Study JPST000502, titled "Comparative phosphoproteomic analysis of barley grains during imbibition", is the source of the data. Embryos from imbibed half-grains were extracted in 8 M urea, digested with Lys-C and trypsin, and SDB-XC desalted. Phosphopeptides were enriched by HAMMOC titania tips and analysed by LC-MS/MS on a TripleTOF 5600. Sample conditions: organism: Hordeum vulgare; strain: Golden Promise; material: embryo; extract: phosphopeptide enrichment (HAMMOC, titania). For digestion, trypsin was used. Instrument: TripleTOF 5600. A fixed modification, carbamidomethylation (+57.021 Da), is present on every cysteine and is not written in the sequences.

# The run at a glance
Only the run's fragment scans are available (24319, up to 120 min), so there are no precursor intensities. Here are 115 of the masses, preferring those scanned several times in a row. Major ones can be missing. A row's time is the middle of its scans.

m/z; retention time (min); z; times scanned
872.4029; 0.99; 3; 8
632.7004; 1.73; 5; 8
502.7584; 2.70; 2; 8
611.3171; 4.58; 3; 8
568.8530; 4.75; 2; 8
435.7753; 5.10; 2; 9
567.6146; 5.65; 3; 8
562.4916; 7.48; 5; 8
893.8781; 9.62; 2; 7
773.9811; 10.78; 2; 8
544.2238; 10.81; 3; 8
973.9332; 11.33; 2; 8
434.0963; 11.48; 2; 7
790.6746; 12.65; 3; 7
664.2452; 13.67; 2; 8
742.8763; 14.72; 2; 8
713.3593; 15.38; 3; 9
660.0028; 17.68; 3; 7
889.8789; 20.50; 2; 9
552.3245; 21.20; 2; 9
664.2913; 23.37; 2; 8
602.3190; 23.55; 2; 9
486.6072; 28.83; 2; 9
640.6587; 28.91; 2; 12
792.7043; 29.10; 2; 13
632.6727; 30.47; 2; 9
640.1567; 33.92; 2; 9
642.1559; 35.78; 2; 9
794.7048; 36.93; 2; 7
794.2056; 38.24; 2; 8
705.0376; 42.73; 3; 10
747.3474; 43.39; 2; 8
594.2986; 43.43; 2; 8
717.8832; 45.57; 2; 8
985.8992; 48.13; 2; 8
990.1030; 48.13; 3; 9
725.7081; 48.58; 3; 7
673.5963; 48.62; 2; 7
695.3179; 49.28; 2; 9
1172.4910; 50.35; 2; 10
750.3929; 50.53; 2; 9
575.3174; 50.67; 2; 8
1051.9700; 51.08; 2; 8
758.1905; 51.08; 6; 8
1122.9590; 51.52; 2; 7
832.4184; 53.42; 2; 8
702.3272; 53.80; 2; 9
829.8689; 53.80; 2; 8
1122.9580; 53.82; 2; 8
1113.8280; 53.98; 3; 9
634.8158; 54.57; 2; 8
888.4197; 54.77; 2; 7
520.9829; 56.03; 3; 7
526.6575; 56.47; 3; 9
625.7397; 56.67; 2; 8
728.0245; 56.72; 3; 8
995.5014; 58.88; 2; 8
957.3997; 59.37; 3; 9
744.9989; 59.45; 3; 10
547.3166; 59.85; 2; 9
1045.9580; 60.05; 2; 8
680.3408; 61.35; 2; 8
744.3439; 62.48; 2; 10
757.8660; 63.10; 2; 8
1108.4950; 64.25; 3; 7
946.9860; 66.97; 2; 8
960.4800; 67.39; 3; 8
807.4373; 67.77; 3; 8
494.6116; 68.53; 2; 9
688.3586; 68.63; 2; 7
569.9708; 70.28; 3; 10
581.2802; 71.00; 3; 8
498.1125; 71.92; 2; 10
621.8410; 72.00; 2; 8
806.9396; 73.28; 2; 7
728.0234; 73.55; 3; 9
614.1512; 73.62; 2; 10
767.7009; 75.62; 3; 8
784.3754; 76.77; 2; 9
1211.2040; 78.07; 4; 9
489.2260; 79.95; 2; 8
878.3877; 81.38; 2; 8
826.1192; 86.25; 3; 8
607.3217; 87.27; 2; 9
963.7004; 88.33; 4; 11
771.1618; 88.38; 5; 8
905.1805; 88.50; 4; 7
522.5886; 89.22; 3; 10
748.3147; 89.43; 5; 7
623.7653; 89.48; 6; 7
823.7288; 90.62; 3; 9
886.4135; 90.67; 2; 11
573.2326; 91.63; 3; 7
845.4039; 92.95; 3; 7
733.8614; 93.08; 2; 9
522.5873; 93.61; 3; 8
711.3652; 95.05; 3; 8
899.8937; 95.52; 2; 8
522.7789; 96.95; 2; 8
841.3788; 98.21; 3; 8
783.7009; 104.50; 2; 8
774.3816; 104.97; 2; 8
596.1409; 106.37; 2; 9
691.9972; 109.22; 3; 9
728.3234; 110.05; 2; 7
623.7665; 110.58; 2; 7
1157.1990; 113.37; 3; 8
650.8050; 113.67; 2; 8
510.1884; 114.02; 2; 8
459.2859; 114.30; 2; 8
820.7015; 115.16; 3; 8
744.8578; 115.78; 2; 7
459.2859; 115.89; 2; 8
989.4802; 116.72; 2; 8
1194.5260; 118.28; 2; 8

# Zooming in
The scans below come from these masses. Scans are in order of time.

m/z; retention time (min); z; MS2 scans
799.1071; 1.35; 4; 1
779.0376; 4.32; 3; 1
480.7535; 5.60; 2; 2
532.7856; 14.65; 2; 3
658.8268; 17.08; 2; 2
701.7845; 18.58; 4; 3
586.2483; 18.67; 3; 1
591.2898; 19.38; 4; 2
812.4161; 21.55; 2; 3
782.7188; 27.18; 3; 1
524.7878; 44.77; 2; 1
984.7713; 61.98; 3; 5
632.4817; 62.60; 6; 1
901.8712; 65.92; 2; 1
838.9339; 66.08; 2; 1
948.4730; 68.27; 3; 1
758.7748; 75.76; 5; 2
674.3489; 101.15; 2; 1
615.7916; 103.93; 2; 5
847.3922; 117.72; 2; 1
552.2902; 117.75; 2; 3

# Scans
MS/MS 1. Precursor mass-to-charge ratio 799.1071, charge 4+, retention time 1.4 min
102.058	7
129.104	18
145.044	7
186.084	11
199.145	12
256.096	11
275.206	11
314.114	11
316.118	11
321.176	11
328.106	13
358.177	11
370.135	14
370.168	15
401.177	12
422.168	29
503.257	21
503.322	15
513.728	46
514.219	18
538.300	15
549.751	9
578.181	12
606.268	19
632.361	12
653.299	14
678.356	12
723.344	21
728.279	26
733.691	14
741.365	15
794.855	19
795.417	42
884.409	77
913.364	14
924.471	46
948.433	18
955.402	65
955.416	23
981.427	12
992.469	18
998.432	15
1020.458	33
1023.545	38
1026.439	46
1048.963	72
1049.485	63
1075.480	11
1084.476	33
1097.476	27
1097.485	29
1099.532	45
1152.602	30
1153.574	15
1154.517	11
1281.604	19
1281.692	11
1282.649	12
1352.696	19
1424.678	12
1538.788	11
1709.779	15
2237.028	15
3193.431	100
Proposed sequence: IGQHM(+15.99)SGGGGGAAGGSQGGDDAAEEVEYEEVKK
Probability correct: 0.90
Assignments: 884.409 (y16^2), 1048.963 (y20^2), 955.402 (b11), 513.728 (b12^2), 924.471 (y7), 1026.439 (b12), 795.417 (y6), 1023.545 (y8), 1020.458 (y19^2), 1084.476 (y21^2), 1097.476 (b13), 503.257 (y8-18^2), 794.855 (prec-17^4), 1281.604 (y10), 606.268 (b15^2), 948.433 (y17^2), 503.322 (y4), 632.361 (y5), 1075.480 (y21-18^2), 275.206 (y2), 1154.517 (b14)

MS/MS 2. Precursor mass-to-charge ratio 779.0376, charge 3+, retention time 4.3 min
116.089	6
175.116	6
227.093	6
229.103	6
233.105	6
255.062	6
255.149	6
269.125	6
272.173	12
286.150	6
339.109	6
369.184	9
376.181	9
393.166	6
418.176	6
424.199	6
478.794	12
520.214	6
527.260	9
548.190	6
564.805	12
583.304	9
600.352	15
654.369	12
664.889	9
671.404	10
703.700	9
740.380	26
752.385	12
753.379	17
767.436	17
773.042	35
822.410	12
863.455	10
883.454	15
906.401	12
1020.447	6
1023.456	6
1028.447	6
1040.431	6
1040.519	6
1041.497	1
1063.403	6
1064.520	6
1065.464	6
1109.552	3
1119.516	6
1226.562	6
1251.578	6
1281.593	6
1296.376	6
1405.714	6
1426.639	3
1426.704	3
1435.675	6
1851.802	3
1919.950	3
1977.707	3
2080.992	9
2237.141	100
Proposed sequence: ERPEAAVSAES(+79.97)GDTALAATRPR
Probability correct: 0.45
Other contenders: ERPEAAVS(+79.97)AESGDTALAATRPR (confidence 0.40)
Localization is not certain.
Assignments (first sequence): 773.042 (prec-18^3), 753.379 (b7), 600.352 (y5), 654.369 (y6-17), 272.173 (y2), 478.794 (y9^2), 564.805 (y11^2), 822.410 (b8-18), 671.404 (y6), 863.455 (y18-98^2), 175.116 (y1), 255.149 (y2-17), 269.125 (b2-17), 286.150 (b2), 1023.456 (b10-17), 1040.519 (b10), 1281.593 (b13-98)

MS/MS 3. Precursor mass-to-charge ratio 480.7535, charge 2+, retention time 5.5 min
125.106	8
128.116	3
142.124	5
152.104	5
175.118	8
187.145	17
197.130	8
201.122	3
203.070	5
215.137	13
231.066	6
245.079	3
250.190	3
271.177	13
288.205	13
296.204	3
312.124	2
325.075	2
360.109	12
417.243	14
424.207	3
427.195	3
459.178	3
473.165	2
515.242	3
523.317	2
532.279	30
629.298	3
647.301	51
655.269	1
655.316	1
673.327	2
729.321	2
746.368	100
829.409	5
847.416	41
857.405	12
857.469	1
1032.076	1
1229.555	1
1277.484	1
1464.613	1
Proposed sequence: LTVDDELR
Probability correct: 0.99
Assignments: 746.368 (y6), 647.301 (y5), 847.416 (y7), 532.279 (y4), 187.145 (a2), 417.243 (y3), 215.137 (b2), 271.177 (y2-17), 288.205 (y2), 197.130 (b2-18), 175.118 (y1), 829.409 (y7-18), 201.122 (int. TV), 245.079 (int. DE), 424.207 (y7^2), 515.242 (y4-17), 629.298 (y5-18)

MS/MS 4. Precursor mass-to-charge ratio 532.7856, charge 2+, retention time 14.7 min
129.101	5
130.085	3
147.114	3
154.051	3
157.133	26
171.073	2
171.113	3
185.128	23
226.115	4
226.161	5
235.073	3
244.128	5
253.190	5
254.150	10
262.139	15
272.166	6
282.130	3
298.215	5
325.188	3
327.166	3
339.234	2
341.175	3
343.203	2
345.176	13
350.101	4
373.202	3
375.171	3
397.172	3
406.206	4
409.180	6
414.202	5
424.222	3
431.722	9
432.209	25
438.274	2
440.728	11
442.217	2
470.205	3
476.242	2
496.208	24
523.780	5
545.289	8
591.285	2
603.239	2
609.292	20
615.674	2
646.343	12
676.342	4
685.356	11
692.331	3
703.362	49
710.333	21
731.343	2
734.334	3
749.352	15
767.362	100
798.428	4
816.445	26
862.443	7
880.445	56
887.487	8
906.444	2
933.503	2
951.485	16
Proposed sequence: LAIGTLSM(+15.99)DK
Probability correct: 0.99
Assignments: 767.362 (y7), 880.445 (y8), 703.362 (y7-64), 157.133 (a2), 816.445 (y8-64), 432.209 (y8-17^2), 496.208 (y4), 185.128 (b2), 710.333 (y6), 609.292 (y5), 951.485 (y9), 749.352 (y7-18), 262.139 (y2), 345.176 (y3-64), 646.343 (y6-64), 440.728 (y8^2), 431.722 (y8-18^2), 887.487 (y9-64), 862.443 (y8-18), 409.180 (y3), 244.128 (y2-18), 298.215 (b3), 129.101 (y1-18), 523.780 (prec-18^2), 350.101 (int. SM(+15.99)D), 235.073 (int. SM(+15.99)), 171.113 (int. IG), 375.171 (y7-18^2), 130.085 (y1-17), 147.114 (y1), 692.331 (y6-18), 438.274 (b5-18), 476.242 (y9^2), 591.285 (y5-18)

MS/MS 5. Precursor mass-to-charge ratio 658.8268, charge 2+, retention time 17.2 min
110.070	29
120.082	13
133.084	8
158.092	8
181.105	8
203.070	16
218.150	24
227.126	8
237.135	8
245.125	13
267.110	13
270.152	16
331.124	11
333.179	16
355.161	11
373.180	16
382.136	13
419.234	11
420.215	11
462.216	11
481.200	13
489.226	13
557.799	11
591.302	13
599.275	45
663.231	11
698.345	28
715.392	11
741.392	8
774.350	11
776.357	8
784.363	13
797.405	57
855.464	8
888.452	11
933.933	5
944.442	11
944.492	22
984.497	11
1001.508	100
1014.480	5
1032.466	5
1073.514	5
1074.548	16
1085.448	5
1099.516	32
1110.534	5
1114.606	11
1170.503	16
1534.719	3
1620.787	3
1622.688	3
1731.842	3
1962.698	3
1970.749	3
Proposed sequence: DSIGFVVHEDAK
Probability correct: 0.99
Assignments: 1001.508 (y9), 797.405 (y7), 599.275 (y5), 1099.516 (b10), 110.070 (Imm-H), 698.345 (y6), 218.150 (y2), 944.492 (y8), 203.070 (b2), 333.179 (y3), 120.082 (Imm-F), 382.136 (int. HED), 267.110 (int. HE), 355.161 (b4-18), 462.216 (y4), 557.799 (y10^2), 984.497 (b9), 1114.606 (y10), 237.135 (int. VH)

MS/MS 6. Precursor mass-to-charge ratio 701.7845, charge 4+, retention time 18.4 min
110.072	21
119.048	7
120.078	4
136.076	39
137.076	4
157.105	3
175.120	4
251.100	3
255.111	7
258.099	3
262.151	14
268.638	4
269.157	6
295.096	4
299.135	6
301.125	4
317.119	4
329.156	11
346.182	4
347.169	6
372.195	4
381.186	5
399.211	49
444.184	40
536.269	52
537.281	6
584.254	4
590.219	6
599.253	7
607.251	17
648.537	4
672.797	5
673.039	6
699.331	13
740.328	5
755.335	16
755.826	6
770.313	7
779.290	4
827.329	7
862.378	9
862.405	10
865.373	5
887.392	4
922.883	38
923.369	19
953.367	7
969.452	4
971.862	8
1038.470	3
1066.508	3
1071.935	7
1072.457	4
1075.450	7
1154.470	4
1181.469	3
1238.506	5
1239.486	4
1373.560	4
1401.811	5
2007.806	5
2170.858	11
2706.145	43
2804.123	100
Proposed sequence: DRGDYYGGS(+79.97)LDRGDYGDYYHHSR
Probability correct: 0.99
Assignments: 2804.123 (prec), 536.269 (y4), 399.211 (y3), 444.184 (b4), 136.076 (Imm-Y), 922.883 (b17-98^2), 110.072 (Imm-H), 607.251 (b5), 755.335 (b14-98^2), 262.151 (y2), 699.331 (y5), 2170.858 (b19-98), 329.156 (b3), 862.405 (y6), 971.862 (b17^2), 255.111 (b2-17), 599.253 (y9^2), 827.329 (b7), 770.313 (b6), 953.367 (b9-98), 590.219 (b5-17), 1238.506 (y20^2), 2007.806 (b18-98), 865.373 (b16-98^2), 1154.470 (b20-98^2), 268.638 (y4^2), 175.120 (y1), 1181.469 (b11-98)

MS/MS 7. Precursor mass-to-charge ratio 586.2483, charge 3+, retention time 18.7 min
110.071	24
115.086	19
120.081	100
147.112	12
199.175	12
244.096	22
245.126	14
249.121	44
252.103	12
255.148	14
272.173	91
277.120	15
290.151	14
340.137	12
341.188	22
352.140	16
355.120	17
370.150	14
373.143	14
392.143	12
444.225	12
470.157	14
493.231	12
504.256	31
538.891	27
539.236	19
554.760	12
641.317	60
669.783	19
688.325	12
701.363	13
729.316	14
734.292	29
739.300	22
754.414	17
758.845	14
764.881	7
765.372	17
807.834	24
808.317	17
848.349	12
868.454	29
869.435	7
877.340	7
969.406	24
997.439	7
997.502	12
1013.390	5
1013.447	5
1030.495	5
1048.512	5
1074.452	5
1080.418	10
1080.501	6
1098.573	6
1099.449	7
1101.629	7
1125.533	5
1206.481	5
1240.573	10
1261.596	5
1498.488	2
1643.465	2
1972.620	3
Proposed sequence: AAFEDQENIHYS(+79.97)PR
Probability correct: 0.99
Assignments: 120.081 (Imm-F), 272.173 (y2), 641.317 (y5-98), 504.256 (y4-98), 868.454 (y7-98), 734.292 (y11^2), 538.891 (y12^3), 110.071 (Imm-H), 807.834 (y12^2), 341.188 (y3-98), 739.300 (y5), 115.086 (a2), 539.236 (y8-18^2), 669.783 (y10^2), 754.414 (y6-98), 277.120 (int. FE), 255.148 (y2-17), 758.845 (y12-98^2), 290.151 (b3), 370.150 (y5^2), 997.502 (y8-98), 1240.573 (y10-98), 1125.533 (y9-98), 1206.481 (y9-17)

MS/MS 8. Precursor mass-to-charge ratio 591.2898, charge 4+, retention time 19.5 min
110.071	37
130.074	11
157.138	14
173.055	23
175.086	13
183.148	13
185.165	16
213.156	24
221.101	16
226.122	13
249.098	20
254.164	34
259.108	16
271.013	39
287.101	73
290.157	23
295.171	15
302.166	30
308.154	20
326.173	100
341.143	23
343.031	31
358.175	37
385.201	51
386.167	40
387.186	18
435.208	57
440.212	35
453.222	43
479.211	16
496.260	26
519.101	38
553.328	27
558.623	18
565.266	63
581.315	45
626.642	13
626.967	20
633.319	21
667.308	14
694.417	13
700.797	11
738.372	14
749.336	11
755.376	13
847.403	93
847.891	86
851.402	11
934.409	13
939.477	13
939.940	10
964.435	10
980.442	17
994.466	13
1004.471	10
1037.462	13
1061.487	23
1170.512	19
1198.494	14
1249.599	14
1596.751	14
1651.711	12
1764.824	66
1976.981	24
Proposed sequence: DGNVVLAPSNPRDEHQHW(+15.99)FK
Probability correct: 0.30
Assignments: 847.403 (y13^2), 287.101 (b3), 1764.824 (y14), 565.266 (y13^3), 386.167 (b4), 110.071 (Imm-H), 358.175 (a4), 496.260 (y3), 1976.981 (y16), 173.055 (b2), 633.319 (y4), 259.108 (a3), 1596.751 (y12), 626.642 (y15^3)

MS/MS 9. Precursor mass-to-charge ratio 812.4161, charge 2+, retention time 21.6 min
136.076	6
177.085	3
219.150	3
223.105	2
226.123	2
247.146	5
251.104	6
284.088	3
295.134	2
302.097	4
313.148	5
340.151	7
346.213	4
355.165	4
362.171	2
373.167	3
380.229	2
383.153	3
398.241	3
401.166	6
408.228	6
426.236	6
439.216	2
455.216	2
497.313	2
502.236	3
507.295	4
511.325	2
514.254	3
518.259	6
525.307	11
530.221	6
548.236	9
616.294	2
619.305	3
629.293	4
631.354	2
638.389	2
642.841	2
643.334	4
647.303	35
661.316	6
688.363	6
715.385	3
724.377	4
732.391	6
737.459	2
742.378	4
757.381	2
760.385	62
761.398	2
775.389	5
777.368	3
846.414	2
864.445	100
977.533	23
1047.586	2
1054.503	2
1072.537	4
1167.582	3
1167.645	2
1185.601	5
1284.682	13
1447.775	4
Proposed sequence: EGDVFVIPAGSIVYSA
Probability correct: 0.99
Assignments: 864.445 (y9), 760.385 (b7), 647.303 (b6), 977.533 (y10), 1284.682 (b13), 548.236 (b5), 340.151 (y3), 530.221 (b5-18), 251.104 (int. YS), 401.166 (b4), 426.236 (int. PAGSI), 732.391 (a7), 136.076 (Imm-Y), 1185.601 (b12), 247.146 (int. VF), 313.148 (int. PAGS), 629.293 (b6-18), 1072.537 (b11), 742.378 (b7-18), 302.097 (b3), 346.213 (int. VFV), 1447.775 (b14), 284.088 (b3-18), 619.305 (a6), 383.153 (b4-18), 177.085 (y2), 219.150 (int. VF-28), 1167.582 (b12-18), 439.216 (y4), 1054.503 (b11-18), 362.171 (int. DVF)

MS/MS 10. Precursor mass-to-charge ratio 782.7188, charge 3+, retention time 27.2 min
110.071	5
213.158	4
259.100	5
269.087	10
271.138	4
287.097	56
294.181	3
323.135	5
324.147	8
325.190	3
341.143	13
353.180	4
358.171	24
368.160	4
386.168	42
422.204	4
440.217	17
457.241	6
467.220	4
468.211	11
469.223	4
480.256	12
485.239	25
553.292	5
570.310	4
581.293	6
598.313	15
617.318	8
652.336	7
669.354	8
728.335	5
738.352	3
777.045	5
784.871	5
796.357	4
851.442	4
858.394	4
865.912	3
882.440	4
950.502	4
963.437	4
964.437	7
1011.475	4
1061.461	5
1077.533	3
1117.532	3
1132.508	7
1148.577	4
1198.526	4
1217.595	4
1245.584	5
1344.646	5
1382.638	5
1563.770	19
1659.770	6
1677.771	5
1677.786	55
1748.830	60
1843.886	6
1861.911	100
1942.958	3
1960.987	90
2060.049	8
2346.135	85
Proposed sequence: DGNVVLAPSNPRDEHQHWFK
Probability correct: 0.99
Assignments: 1861.911 (y15), 1960.987 (y16), 2346.135 (prec), 1748.830 (y14), 287.097 (b3), 1677.786 (y13), 386.168 (b4), 485.239 (b5), 358.171 (a4), 598.313 (b6), 480.256 (y3), 468.211 (b5-17), 269.087 (b3-18), 2060.049 (y17), 669.354 (b7), 324.147 (int. HW), 617.318 (y4), 652.336 (b7-17), 581.293 (b6-17), 457.241 (a5), 1659.770 (y13-18), 1843.886 (y15-18), 110.071 (Imm-H), 777.045 (prec-17^3), 259.100 (a3), 467.220 (b5-18), 368.160 (b4-18), 213.158 (int. VL), 1011.475 (y7), 882.440 (y6), 271.138 (int. GNV), 865.912 (y14-18^2), 1942.958 (y16-18), 294.181 (y2), 738.352 (y11-18^2)

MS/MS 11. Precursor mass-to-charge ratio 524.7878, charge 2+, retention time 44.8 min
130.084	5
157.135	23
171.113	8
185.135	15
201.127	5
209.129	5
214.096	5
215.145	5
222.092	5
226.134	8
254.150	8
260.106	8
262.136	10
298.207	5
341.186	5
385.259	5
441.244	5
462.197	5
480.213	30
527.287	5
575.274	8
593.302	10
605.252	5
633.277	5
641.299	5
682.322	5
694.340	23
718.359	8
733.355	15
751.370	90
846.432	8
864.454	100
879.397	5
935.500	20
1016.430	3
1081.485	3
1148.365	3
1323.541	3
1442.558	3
Compared with scan 4, the neutral mass is about 16.00 Da lighter. Shared peaks include that scan's y2. Moved by the same mass: scan 4's y4 to 480.213, y5 to 593.302, y6 to 694.340, y7 to 751.370, y8 to 864.454.
Proposed sequence: LAIGTLSMDK
Probability correct: 0.99
Assignments: 864.454 (y8), 751.370 (y7), 480.213 (y4), 157.135 (a2), 694.340 (y6), 935.500 (y9), 733.355 (y7-18), 262.136 (y2), 593.302 (y5), 171.113 (int. IG), 846.432 (y8-18), 130.084 (y1-17), 462.197 (y4-18)

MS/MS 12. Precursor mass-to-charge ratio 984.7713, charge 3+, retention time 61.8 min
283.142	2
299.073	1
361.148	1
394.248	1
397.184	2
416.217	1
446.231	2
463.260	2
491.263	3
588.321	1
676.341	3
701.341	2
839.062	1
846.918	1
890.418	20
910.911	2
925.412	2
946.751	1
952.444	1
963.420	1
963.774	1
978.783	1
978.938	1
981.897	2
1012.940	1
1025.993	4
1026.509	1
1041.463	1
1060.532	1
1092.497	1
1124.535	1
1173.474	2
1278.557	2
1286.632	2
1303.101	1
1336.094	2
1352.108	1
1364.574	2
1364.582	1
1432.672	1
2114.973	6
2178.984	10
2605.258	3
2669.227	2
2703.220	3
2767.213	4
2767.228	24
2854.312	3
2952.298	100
Proposed sequence: NAPGGPLS(+79.97)PGGFSVNRPGTGGM(+15.99)M(+15.99)PGMPGSR
Probability correct: 0.85
Assignments: 2952.298 (prec), 2178.984 (y22), 2114.973 (y22-64), 2767.213 (y28), 676.341 (b8-98), 2703.220 (y28-64), 397.184 (b5), 1278.557 (y25^2), 2669.227 (y28-98), 283.142 (b3), 910.911 (y18^2), 1173.474 (y23^2), 701.341 (y7), 1364.574 (y14), 978.783 (prec-18^3), 1041.463 (y21^2), 1012.940 (y20^2), 946.751 (y29^3)

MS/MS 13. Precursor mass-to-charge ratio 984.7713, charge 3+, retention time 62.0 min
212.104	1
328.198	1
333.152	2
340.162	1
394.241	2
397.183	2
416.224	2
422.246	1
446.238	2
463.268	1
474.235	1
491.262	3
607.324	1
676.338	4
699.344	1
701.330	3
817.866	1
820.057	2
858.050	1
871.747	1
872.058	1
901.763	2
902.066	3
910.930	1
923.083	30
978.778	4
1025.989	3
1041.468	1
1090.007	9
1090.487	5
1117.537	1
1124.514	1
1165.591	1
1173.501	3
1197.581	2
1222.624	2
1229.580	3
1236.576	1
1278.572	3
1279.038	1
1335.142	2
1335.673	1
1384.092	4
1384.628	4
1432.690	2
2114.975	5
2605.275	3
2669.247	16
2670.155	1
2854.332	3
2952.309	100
Same precursor as scan 12 and at about the same time. Shared peaks include that scan's b5, y7, y18^2, y21^2, y23^2 and y25^2.
Proposed sequence: NAPGGPLS(+79.97)PGGFSVNRPGTGGM(+15.99)M(+15.99)PGMPGSR
Probability correct: 0.80
Other contenders: NAPGGPLS(+79.97)PGGFSVNRPGTGGMM(+15.99)PGM(+15.99)PGSR (confidence 0.05)
Localization is not certain.
Assignments (first sequence): 2952.309 (prec), 923.083 (y28^3), 2669.247 (y28-98), 1090.007 (y22^2), 2114.975 (y22-64), 1384.092 (y28^2), 978.778 (prec-18^3), 676.338 (b8-98), 701.330 (y7), 1173.501 (y23^2), 1278.572 (y25^2), 1229.580 (y25-98^2), 416.224 (y4), 397.183 (b5), 1335.142 (y28-98^2), 212.104 (int. PGG), 910.930 (y18^2), 1041.468 (y21^2), 340.162 (b4), 607.324 (b7), 817.866 (y16^2), 1124.514 (y23-98^2), 2670.155 (y27)

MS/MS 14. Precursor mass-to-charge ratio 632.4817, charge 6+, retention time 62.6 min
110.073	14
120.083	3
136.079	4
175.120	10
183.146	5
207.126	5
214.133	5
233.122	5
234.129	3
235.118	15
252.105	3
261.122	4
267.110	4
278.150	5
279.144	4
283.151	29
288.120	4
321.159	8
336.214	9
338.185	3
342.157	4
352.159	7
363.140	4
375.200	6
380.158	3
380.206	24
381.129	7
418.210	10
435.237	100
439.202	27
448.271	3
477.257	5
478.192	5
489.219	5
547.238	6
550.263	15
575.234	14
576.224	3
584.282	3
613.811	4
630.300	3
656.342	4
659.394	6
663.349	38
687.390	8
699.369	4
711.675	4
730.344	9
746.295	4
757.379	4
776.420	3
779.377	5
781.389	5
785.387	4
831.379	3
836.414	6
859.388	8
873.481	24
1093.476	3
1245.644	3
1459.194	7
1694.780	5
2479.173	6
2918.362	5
Proposed sequence: RGS(+79.97)PPPIPHENHMLPHLHVDHPPPM(+15.99)PLLDPYR
Probability correct: 0.75
Other contenders: RGS(+79.97)PPPIPHENHM(+15.99)LPHLHVDHPPPMPLLDPYR (confidence 0.15)
Localization is not certain.
Assignments (first sequence): 435.237 (y3), 663.349 (y5), 283.151 (b3-98), 439.202 (int. PPPM(+15.99)), 380.206 (b4-98), 873.481 (y7), 235.118 (int. PH), 550.263 (y4), 575.234 (b5), 110.073 (Imm-H), 175.120 (y1), 418.210 (y3-17), 687.390 (b7-98), 321.159 (y2-17), 381.129 (b3), 1459.194 (b25^2), 547.238 (a5), 2479.173 (b21), 207.126 (int. PH-28), 214.133 (b2), 489.219 (int. HVDH), 477.257 (b5-98), 656.342 (y11^2), 288.120 (b5^2), 267.110 (int. HE), 261.122 (int. PY), 699.369 (int. PLLDPY), 776.420 (y6), 338.185 (y2)

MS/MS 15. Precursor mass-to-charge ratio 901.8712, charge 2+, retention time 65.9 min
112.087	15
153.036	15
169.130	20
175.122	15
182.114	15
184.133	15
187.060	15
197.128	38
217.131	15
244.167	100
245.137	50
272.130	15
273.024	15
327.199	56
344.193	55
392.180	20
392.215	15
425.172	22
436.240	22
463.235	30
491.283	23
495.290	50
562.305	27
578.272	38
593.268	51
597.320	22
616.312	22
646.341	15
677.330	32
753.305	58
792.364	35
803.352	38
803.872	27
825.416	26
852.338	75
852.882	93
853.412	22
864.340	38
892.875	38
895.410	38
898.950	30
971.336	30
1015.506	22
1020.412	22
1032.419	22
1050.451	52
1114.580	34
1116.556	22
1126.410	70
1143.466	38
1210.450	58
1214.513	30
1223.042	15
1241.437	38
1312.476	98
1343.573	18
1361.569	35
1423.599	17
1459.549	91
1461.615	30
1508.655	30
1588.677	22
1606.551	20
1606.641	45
Proposed sequence: VPFFADDEECPAT(+79.97)PK
Probability correct: 0.99
Assignments: 244.167 (y2), 1312.476 (y11), 852.882 (prec-98^2), 1459.549 (y12), 852.338 (y14^2), 1126.410 (y9), 753.305 (y6), 1210.450 (b10), 327.199 (y3-98), 344.193 (b3), 1050.451 (b9), 593.268 (y5), 495.290 (y5-98), 1606.641 (y13), 1241.437 (y10), 1143.466 (y10-98), 197.128 (b2), 803.352 (y14-98^2), 864.340 (y7-18), 892.875 (prec-18^2), 792.364 (b7), 1361.569 (y12-98), 677.330 (b6), 1461.615 (b13-98), 463.235 (int. PFFA), 1214.513 (y11-98), 1508.655 (y13-98), 562.305 (b5), 425.172 (y3), 1032.419 (b9-18), 169.130 (a2)

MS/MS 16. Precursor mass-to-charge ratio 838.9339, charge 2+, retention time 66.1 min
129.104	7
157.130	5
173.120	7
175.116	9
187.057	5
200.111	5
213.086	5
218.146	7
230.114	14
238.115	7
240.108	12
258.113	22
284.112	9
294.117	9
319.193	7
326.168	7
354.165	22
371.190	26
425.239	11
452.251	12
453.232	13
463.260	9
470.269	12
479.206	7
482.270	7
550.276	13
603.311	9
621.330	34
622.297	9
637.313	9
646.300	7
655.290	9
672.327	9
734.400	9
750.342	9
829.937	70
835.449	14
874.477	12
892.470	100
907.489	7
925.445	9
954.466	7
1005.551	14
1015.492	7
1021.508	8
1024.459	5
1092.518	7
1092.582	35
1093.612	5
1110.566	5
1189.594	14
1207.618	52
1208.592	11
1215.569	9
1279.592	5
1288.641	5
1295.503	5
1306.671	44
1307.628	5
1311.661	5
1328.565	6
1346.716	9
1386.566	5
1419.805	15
Proposed sequence: QELVDSLGTIASSGTAK
Probability correct: 0.90
Assignments: 892.470 (y10), 829.937 (prec-18^2), 1207.618 (y13), 1306.671 (y14), 1092.582 (y12), 621.330 (y7), 371.190 (b3), 258.113 (b2), 354.165 (b3-17), 835.449 (y9), 230.114 (a2), 1005.551 (y11), 1189.594 (y13-18), 453.232 (b4-17), 550.276 (y6), 452.251 (b4-18), 470.269 (b4), 874.477 (y10-18), 734.400 (y8), 603.311 (y7-18), 655.290 (b6-17), 925.445 (b9-18), 463.260 (y5), 672.327 (b6), 218.146 (y2), 319.193 (y3), 1110.566 (b11-17)

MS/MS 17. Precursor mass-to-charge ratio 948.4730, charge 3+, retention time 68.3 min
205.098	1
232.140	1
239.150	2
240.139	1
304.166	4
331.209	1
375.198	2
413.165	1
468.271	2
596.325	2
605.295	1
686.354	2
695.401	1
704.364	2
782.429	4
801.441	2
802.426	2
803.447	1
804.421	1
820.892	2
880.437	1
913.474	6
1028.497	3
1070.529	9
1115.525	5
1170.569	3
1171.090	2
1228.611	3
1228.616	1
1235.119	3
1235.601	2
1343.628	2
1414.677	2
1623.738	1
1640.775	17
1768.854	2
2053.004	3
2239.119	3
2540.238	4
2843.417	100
Proposed sequence: GFVAETVSGVQKPEADLSDMSVQHVGR
Probability correct: 0.99
Assignments: 2843.417 (prec), 1640.775 (y15), 1070.529 (y20^2), 913.474 (y8), 1115.525 (y10), 304.166 (b3), 782.429 (y7), 2540.238 (y24), 1028.497 (y9), 1170.569 (y22^2), 1228.611 (y11), 2239.119 (y21), 2053.004 (y19), 1235.119 (y23^2), 820.892 (y15^2), 686.354 (b7-18), 1343.628 (y12), 596.325 (y5), 1768.854 (y16), 375.198 (b4), 468.271 (y4), 1414.677 (y13), 704.364 (b7), 331.209 (y3), 605.295 (b6), 413.165 (int. PEAD), 205.098 (b2), 1623.738 (y15-17), 232.140 (y2), 880.437 (y25^3), 695.401 (y6)

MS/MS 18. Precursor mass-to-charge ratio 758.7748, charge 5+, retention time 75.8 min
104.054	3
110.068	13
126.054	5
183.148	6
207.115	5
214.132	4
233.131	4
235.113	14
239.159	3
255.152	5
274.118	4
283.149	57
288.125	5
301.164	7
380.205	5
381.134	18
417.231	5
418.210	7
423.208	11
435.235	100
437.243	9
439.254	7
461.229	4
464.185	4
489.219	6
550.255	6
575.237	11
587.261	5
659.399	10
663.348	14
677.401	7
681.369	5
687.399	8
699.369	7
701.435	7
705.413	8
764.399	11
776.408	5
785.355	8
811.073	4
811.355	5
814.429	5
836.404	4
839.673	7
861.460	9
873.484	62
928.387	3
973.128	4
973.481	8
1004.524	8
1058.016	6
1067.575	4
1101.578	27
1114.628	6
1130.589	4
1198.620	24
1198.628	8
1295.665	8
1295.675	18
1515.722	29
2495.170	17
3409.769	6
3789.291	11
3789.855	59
Proposed sequence: RGS(+79.97)PPPIPHENHM(+15.99)LPHLHVDHPPPMPLLDPYR
Probability correct: 0.90
Assignments: 435.235 (y3), 873.484 (y7), 3789.855 (prec), 283.149 (b3-98), 1101.578 (y9), 1295.675 (y11), 381.134 (b3), 2495.170 (b21), 663.348 (y5), 575.237 (b5), 423.208 (int. PPPM), 437.243 (y7^2), 687.399 (b7-98), 1198.628 (y10), 1004.524 (y8), 785.355 (b7), 439.254 (int. PLLD), 418.210 (y3-17), 699.369 (int. PLLDPY), 550.255 (y4), 3409.769 (y29), 489.219 (int. HVDH), 288.125 (b5^2), 380.205 (b4-98), 214.132 (b2), 973.128 (b25^3), 104.054 (Imm-M)

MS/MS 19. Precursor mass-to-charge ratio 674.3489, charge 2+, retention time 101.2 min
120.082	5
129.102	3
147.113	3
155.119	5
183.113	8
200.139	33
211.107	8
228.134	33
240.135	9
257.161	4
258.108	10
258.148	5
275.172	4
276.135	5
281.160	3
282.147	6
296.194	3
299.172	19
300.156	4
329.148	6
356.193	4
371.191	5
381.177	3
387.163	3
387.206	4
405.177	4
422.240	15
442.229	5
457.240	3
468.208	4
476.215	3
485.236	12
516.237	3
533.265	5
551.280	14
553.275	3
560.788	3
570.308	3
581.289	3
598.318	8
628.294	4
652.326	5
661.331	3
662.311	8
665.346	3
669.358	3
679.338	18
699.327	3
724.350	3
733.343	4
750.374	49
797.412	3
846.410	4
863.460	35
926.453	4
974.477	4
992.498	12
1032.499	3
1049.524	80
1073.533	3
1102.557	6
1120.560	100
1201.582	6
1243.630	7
Proposed sequence: NLAGEIAQEFQK
Probability correct: 0.99
Assignments: 1120.560 (y10), 1049.524 (y9), 750.374 (y6), 863.460 (y7), 228.134 (b2), 200.139 (a2), 299.172 (b3), 679.338 (y5), 422.240 (y3), 551.280 (y4), 992.498 (y8), 485.236 (b5), 258.108 (int. QE), 598.318 (b6), 211.107 (b2-17), 662.311 (y5-17), 282.147 (b3-17), 329.148 (int. AQE), 1201.582 (b11), 1102.557 (y10-18), 442.229 (int. EIAQ), 258.148 (y2-17), 533.265 (y4-18), 371.191 (int. LAGE), 276.135 (int. FQ), 120.082 (Imm-F), 652.326 (b7-17), 300.156 (int. GEI), 405.177 (int. QEF), 733.343 (y6-17), 275.172 (y2), 356.193 (b4), 257.161 (y2-18), 926.453 (b9), 974.477 (y8-18), 468.208 (b5-17), 581.289 (b6-17), 797.412 (b8), 661.331 (y5-18), 387.163 (int. QEF-18), 1032.499 (y9-17), 281.160 (b3-18), 147.113 (y1), 665.346 (prec-18^2), 129.102 (y1-18), 560.788 (y10^2), 669.358 (b7), 1073.533 (b10), 457.240 (a5), 476.215 (int. AQEF)

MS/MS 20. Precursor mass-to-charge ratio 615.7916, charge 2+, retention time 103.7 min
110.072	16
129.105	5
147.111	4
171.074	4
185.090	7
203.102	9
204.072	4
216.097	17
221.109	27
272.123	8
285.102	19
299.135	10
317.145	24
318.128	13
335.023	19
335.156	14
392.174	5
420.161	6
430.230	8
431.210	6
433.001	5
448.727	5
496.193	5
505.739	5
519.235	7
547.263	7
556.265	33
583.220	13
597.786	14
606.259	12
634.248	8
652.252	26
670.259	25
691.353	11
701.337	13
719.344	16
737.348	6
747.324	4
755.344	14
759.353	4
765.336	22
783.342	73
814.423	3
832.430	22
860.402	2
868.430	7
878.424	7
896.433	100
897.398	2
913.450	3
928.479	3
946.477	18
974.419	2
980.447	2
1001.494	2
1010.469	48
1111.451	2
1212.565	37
Proposed sequence: HM(+15.99)GPGSSIINTT
Probability correct: 0.95
Assignments: 896.433 (b9), 783.342 (b8), 1010.469 (b10), 556.265 (b11^2), 221.109 (y2), 652.252 (b7-18), 670.259 (b7), 317.145 (y3-18), 832.430 (b9-64), 765.336 (b8-18), 285.102 (b2), 946.477 (y10), 216.097 (int. NT), 719.344 (b8-64), 110.072 (Imm-H), 335.156 (y3), 755.344 (a8), 318.128 (y3-17), 583.220 (b6), 606.259 (b7-64), 299.135 (int. GPGS), 203.102 (y2-18), 430.230 (y4-18), 547.263 (b11-18^2), 878.424 (b9-18), 868.430 (a9), 431.210 (y4-17), 392.174 (b8^2), 448.727 (b9^2), 496.193 (b5), 505.739 (b10^2), 928.479 (y10-18)

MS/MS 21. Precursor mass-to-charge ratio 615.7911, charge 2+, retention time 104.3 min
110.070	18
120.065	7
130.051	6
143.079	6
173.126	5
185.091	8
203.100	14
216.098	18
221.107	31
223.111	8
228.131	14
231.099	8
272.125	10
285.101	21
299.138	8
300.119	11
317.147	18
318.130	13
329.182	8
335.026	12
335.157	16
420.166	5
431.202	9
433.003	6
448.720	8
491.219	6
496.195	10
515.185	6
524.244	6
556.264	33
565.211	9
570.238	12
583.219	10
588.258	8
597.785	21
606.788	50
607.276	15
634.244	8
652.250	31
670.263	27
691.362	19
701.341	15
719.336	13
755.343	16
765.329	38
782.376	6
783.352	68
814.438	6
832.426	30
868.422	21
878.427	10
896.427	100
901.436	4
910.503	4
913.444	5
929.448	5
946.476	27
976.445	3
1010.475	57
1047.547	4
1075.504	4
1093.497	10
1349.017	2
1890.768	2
The same precursor as scan 20. Shared peaks include scan 20's b7, b8, b9, b9^2, b10, b11^2, y3 and y10.
Proposed sequence: HM(+15.99)GPGSSIINTT
Probability correct: 0.95
Assignments: 896.427 (b9), 783.352 (b8), 1010.475 (b10), 606.788 (prec-18^2), 765.329 (b8-18), 556.264 (b11^2), 652.250 (b7-18), 832.426 (b9-64), 670.263 (b7), 946.476 (y10), 285.101 (b2), 317.147 (y3-18), 110.070 (Imm-H), 216.098 (int. NT), 335.157 (y3), 607.276 (prec-17^2), 203.100 (y2-18), 318.130 (y3-17), 1093.497 (b11-18), 496.195 (b5), 878.427 (b9-18), 583.219 (b6), 565.211 (b6-18), 448.720 (b9^2), 329.182 (int. INT), 120.065 (y1), 929.448 (y10-17), 1075.504 (y11-18)

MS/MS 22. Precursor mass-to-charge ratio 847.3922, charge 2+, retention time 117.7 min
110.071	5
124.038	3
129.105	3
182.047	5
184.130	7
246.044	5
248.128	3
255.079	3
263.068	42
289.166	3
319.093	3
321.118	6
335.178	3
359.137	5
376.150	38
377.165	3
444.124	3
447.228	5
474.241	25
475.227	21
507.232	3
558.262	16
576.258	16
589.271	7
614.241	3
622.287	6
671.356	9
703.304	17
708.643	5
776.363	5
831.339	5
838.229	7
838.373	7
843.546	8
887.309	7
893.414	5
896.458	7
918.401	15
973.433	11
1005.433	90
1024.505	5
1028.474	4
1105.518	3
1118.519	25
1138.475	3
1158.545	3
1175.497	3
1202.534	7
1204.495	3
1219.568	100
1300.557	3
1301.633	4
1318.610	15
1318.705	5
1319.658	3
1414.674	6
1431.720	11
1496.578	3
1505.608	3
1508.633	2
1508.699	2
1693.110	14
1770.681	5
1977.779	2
Proposed sequence: DM(+15.99)LVTISSQNDGQNR
Probability correct: 0.99
Assignments: 1219.568 (y11), 1005.433 (y9), 263.068 (b2), 376.150 (b3), 474.241 (y4), 1118.519 (y10), 475.227 (b4), 703.304 (y6), 558.262 (b5-18), 576.258 (b5), 918.401 (y8), 1318.610 (y12), 1431.720 (y13), 671.356 (b6-18), 589.271 (y5), 1202.534 (b11-18), 838.373 (prec-18^2), 1414.674 (y13-17), 447.228 (a4), 1301.633 (y12-17), 289.166 (y2), 1105.518 (b10)

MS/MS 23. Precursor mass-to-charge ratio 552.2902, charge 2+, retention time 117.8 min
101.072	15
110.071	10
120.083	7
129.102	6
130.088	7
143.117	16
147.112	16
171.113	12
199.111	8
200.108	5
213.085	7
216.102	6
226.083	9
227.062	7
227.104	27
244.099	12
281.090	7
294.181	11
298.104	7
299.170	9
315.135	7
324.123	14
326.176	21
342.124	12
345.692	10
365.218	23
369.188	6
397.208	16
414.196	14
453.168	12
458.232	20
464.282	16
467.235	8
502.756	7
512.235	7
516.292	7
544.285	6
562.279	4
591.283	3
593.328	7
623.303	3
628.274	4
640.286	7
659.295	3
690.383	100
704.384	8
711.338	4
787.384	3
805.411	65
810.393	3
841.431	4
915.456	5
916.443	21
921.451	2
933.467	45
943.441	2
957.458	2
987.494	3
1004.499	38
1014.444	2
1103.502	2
Proposed sequence: VAQDPEVAFK
Probability correct: 0.99
Assignments: 690.383 (y6), 805.411 (y7), 933.467 (y8), 1004.499 (y9), 227.104 (int. PE), 365.218 (y3), 916.443 (y8-17), 458.232 (y8-18^2), 147.112 (y1), 464.282 (y4), 143.117 (a2), 397.208 (int. PEVA), 414.196 (b4), 171.113 (b2), 294.181 (y2), 345.692 (y6^2), 299.170 (b3), 467.235 (y8^2), 213.085 (int. DP), 593.328 (y5), 120.083 (Imm-F), 640.286 (b6), 130.088 (y1-17), 502.756 (y9^2), 129.102 (y1-18), 915.456 (y8-18), 787.384 (y7-18), 810.393 (b8), 987.494 (y9-17), 957.458 (b9)

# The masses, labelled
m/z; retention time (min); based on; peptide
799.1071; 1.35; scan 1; IGQHM(+15.99)SGGGGGAAGGSQGGDDAAEEVEYEEVKK
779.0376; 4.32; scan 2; ERPEAAVSAES(+79.97)GDTALAATRPR (site uncertain)
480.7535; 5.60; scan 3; LTVDDELR
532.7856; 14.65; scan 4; LAIGTLSM(+15.99)DK
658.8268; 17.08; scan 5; DSIGFVVHEDAK
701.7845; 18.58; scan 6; DRGDYYGGS(+79.97)LDRGDYGDYYHHSR
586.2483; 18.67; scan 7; AAFEDQENIHYS(+79.97)PR
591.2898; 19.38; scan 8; DGNVVLAPSNPRDEHQHW(+15.99)FK (only a guess)
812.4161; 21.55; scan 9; EGDVFVIPAGSIVYSA
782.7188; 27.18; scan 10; DGNVVLAPSNPRDEHQHWFK
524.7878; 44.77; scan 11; LAIGTLSMDK
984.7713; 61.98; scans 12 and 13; NAPGGPLS(+79.97)PGGFSVNRPGTGGM(+15.99)M(+15.99)PGMPGSR
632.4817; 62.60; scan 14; RGS(+79.97)PPPIPHENHMLPHLHVDHPPPM(+15.99)PLLDPYR (site uncertain)
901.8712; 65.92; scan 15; VPFFADDEECPAT(+79.97)PK
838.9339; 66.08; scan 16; QELVDSLGTIASSGTAK
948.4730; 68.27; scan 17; GFVAETVSGVQKPEADLSDMSVQHVGR
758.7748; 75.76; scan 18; RGS(+79.97)PPPIPHENHM(+15.99)LPHLHVDHPPPMPLLDPYR
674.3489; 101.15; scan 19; NLAGEIAQEFQK
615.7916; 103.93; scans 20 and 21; HM(+15.99)GPGSSIINTT
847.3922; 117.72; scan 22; DM(+15.99)LVTISSQNDGQNR
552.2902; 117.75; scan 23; VAQDPEVAFK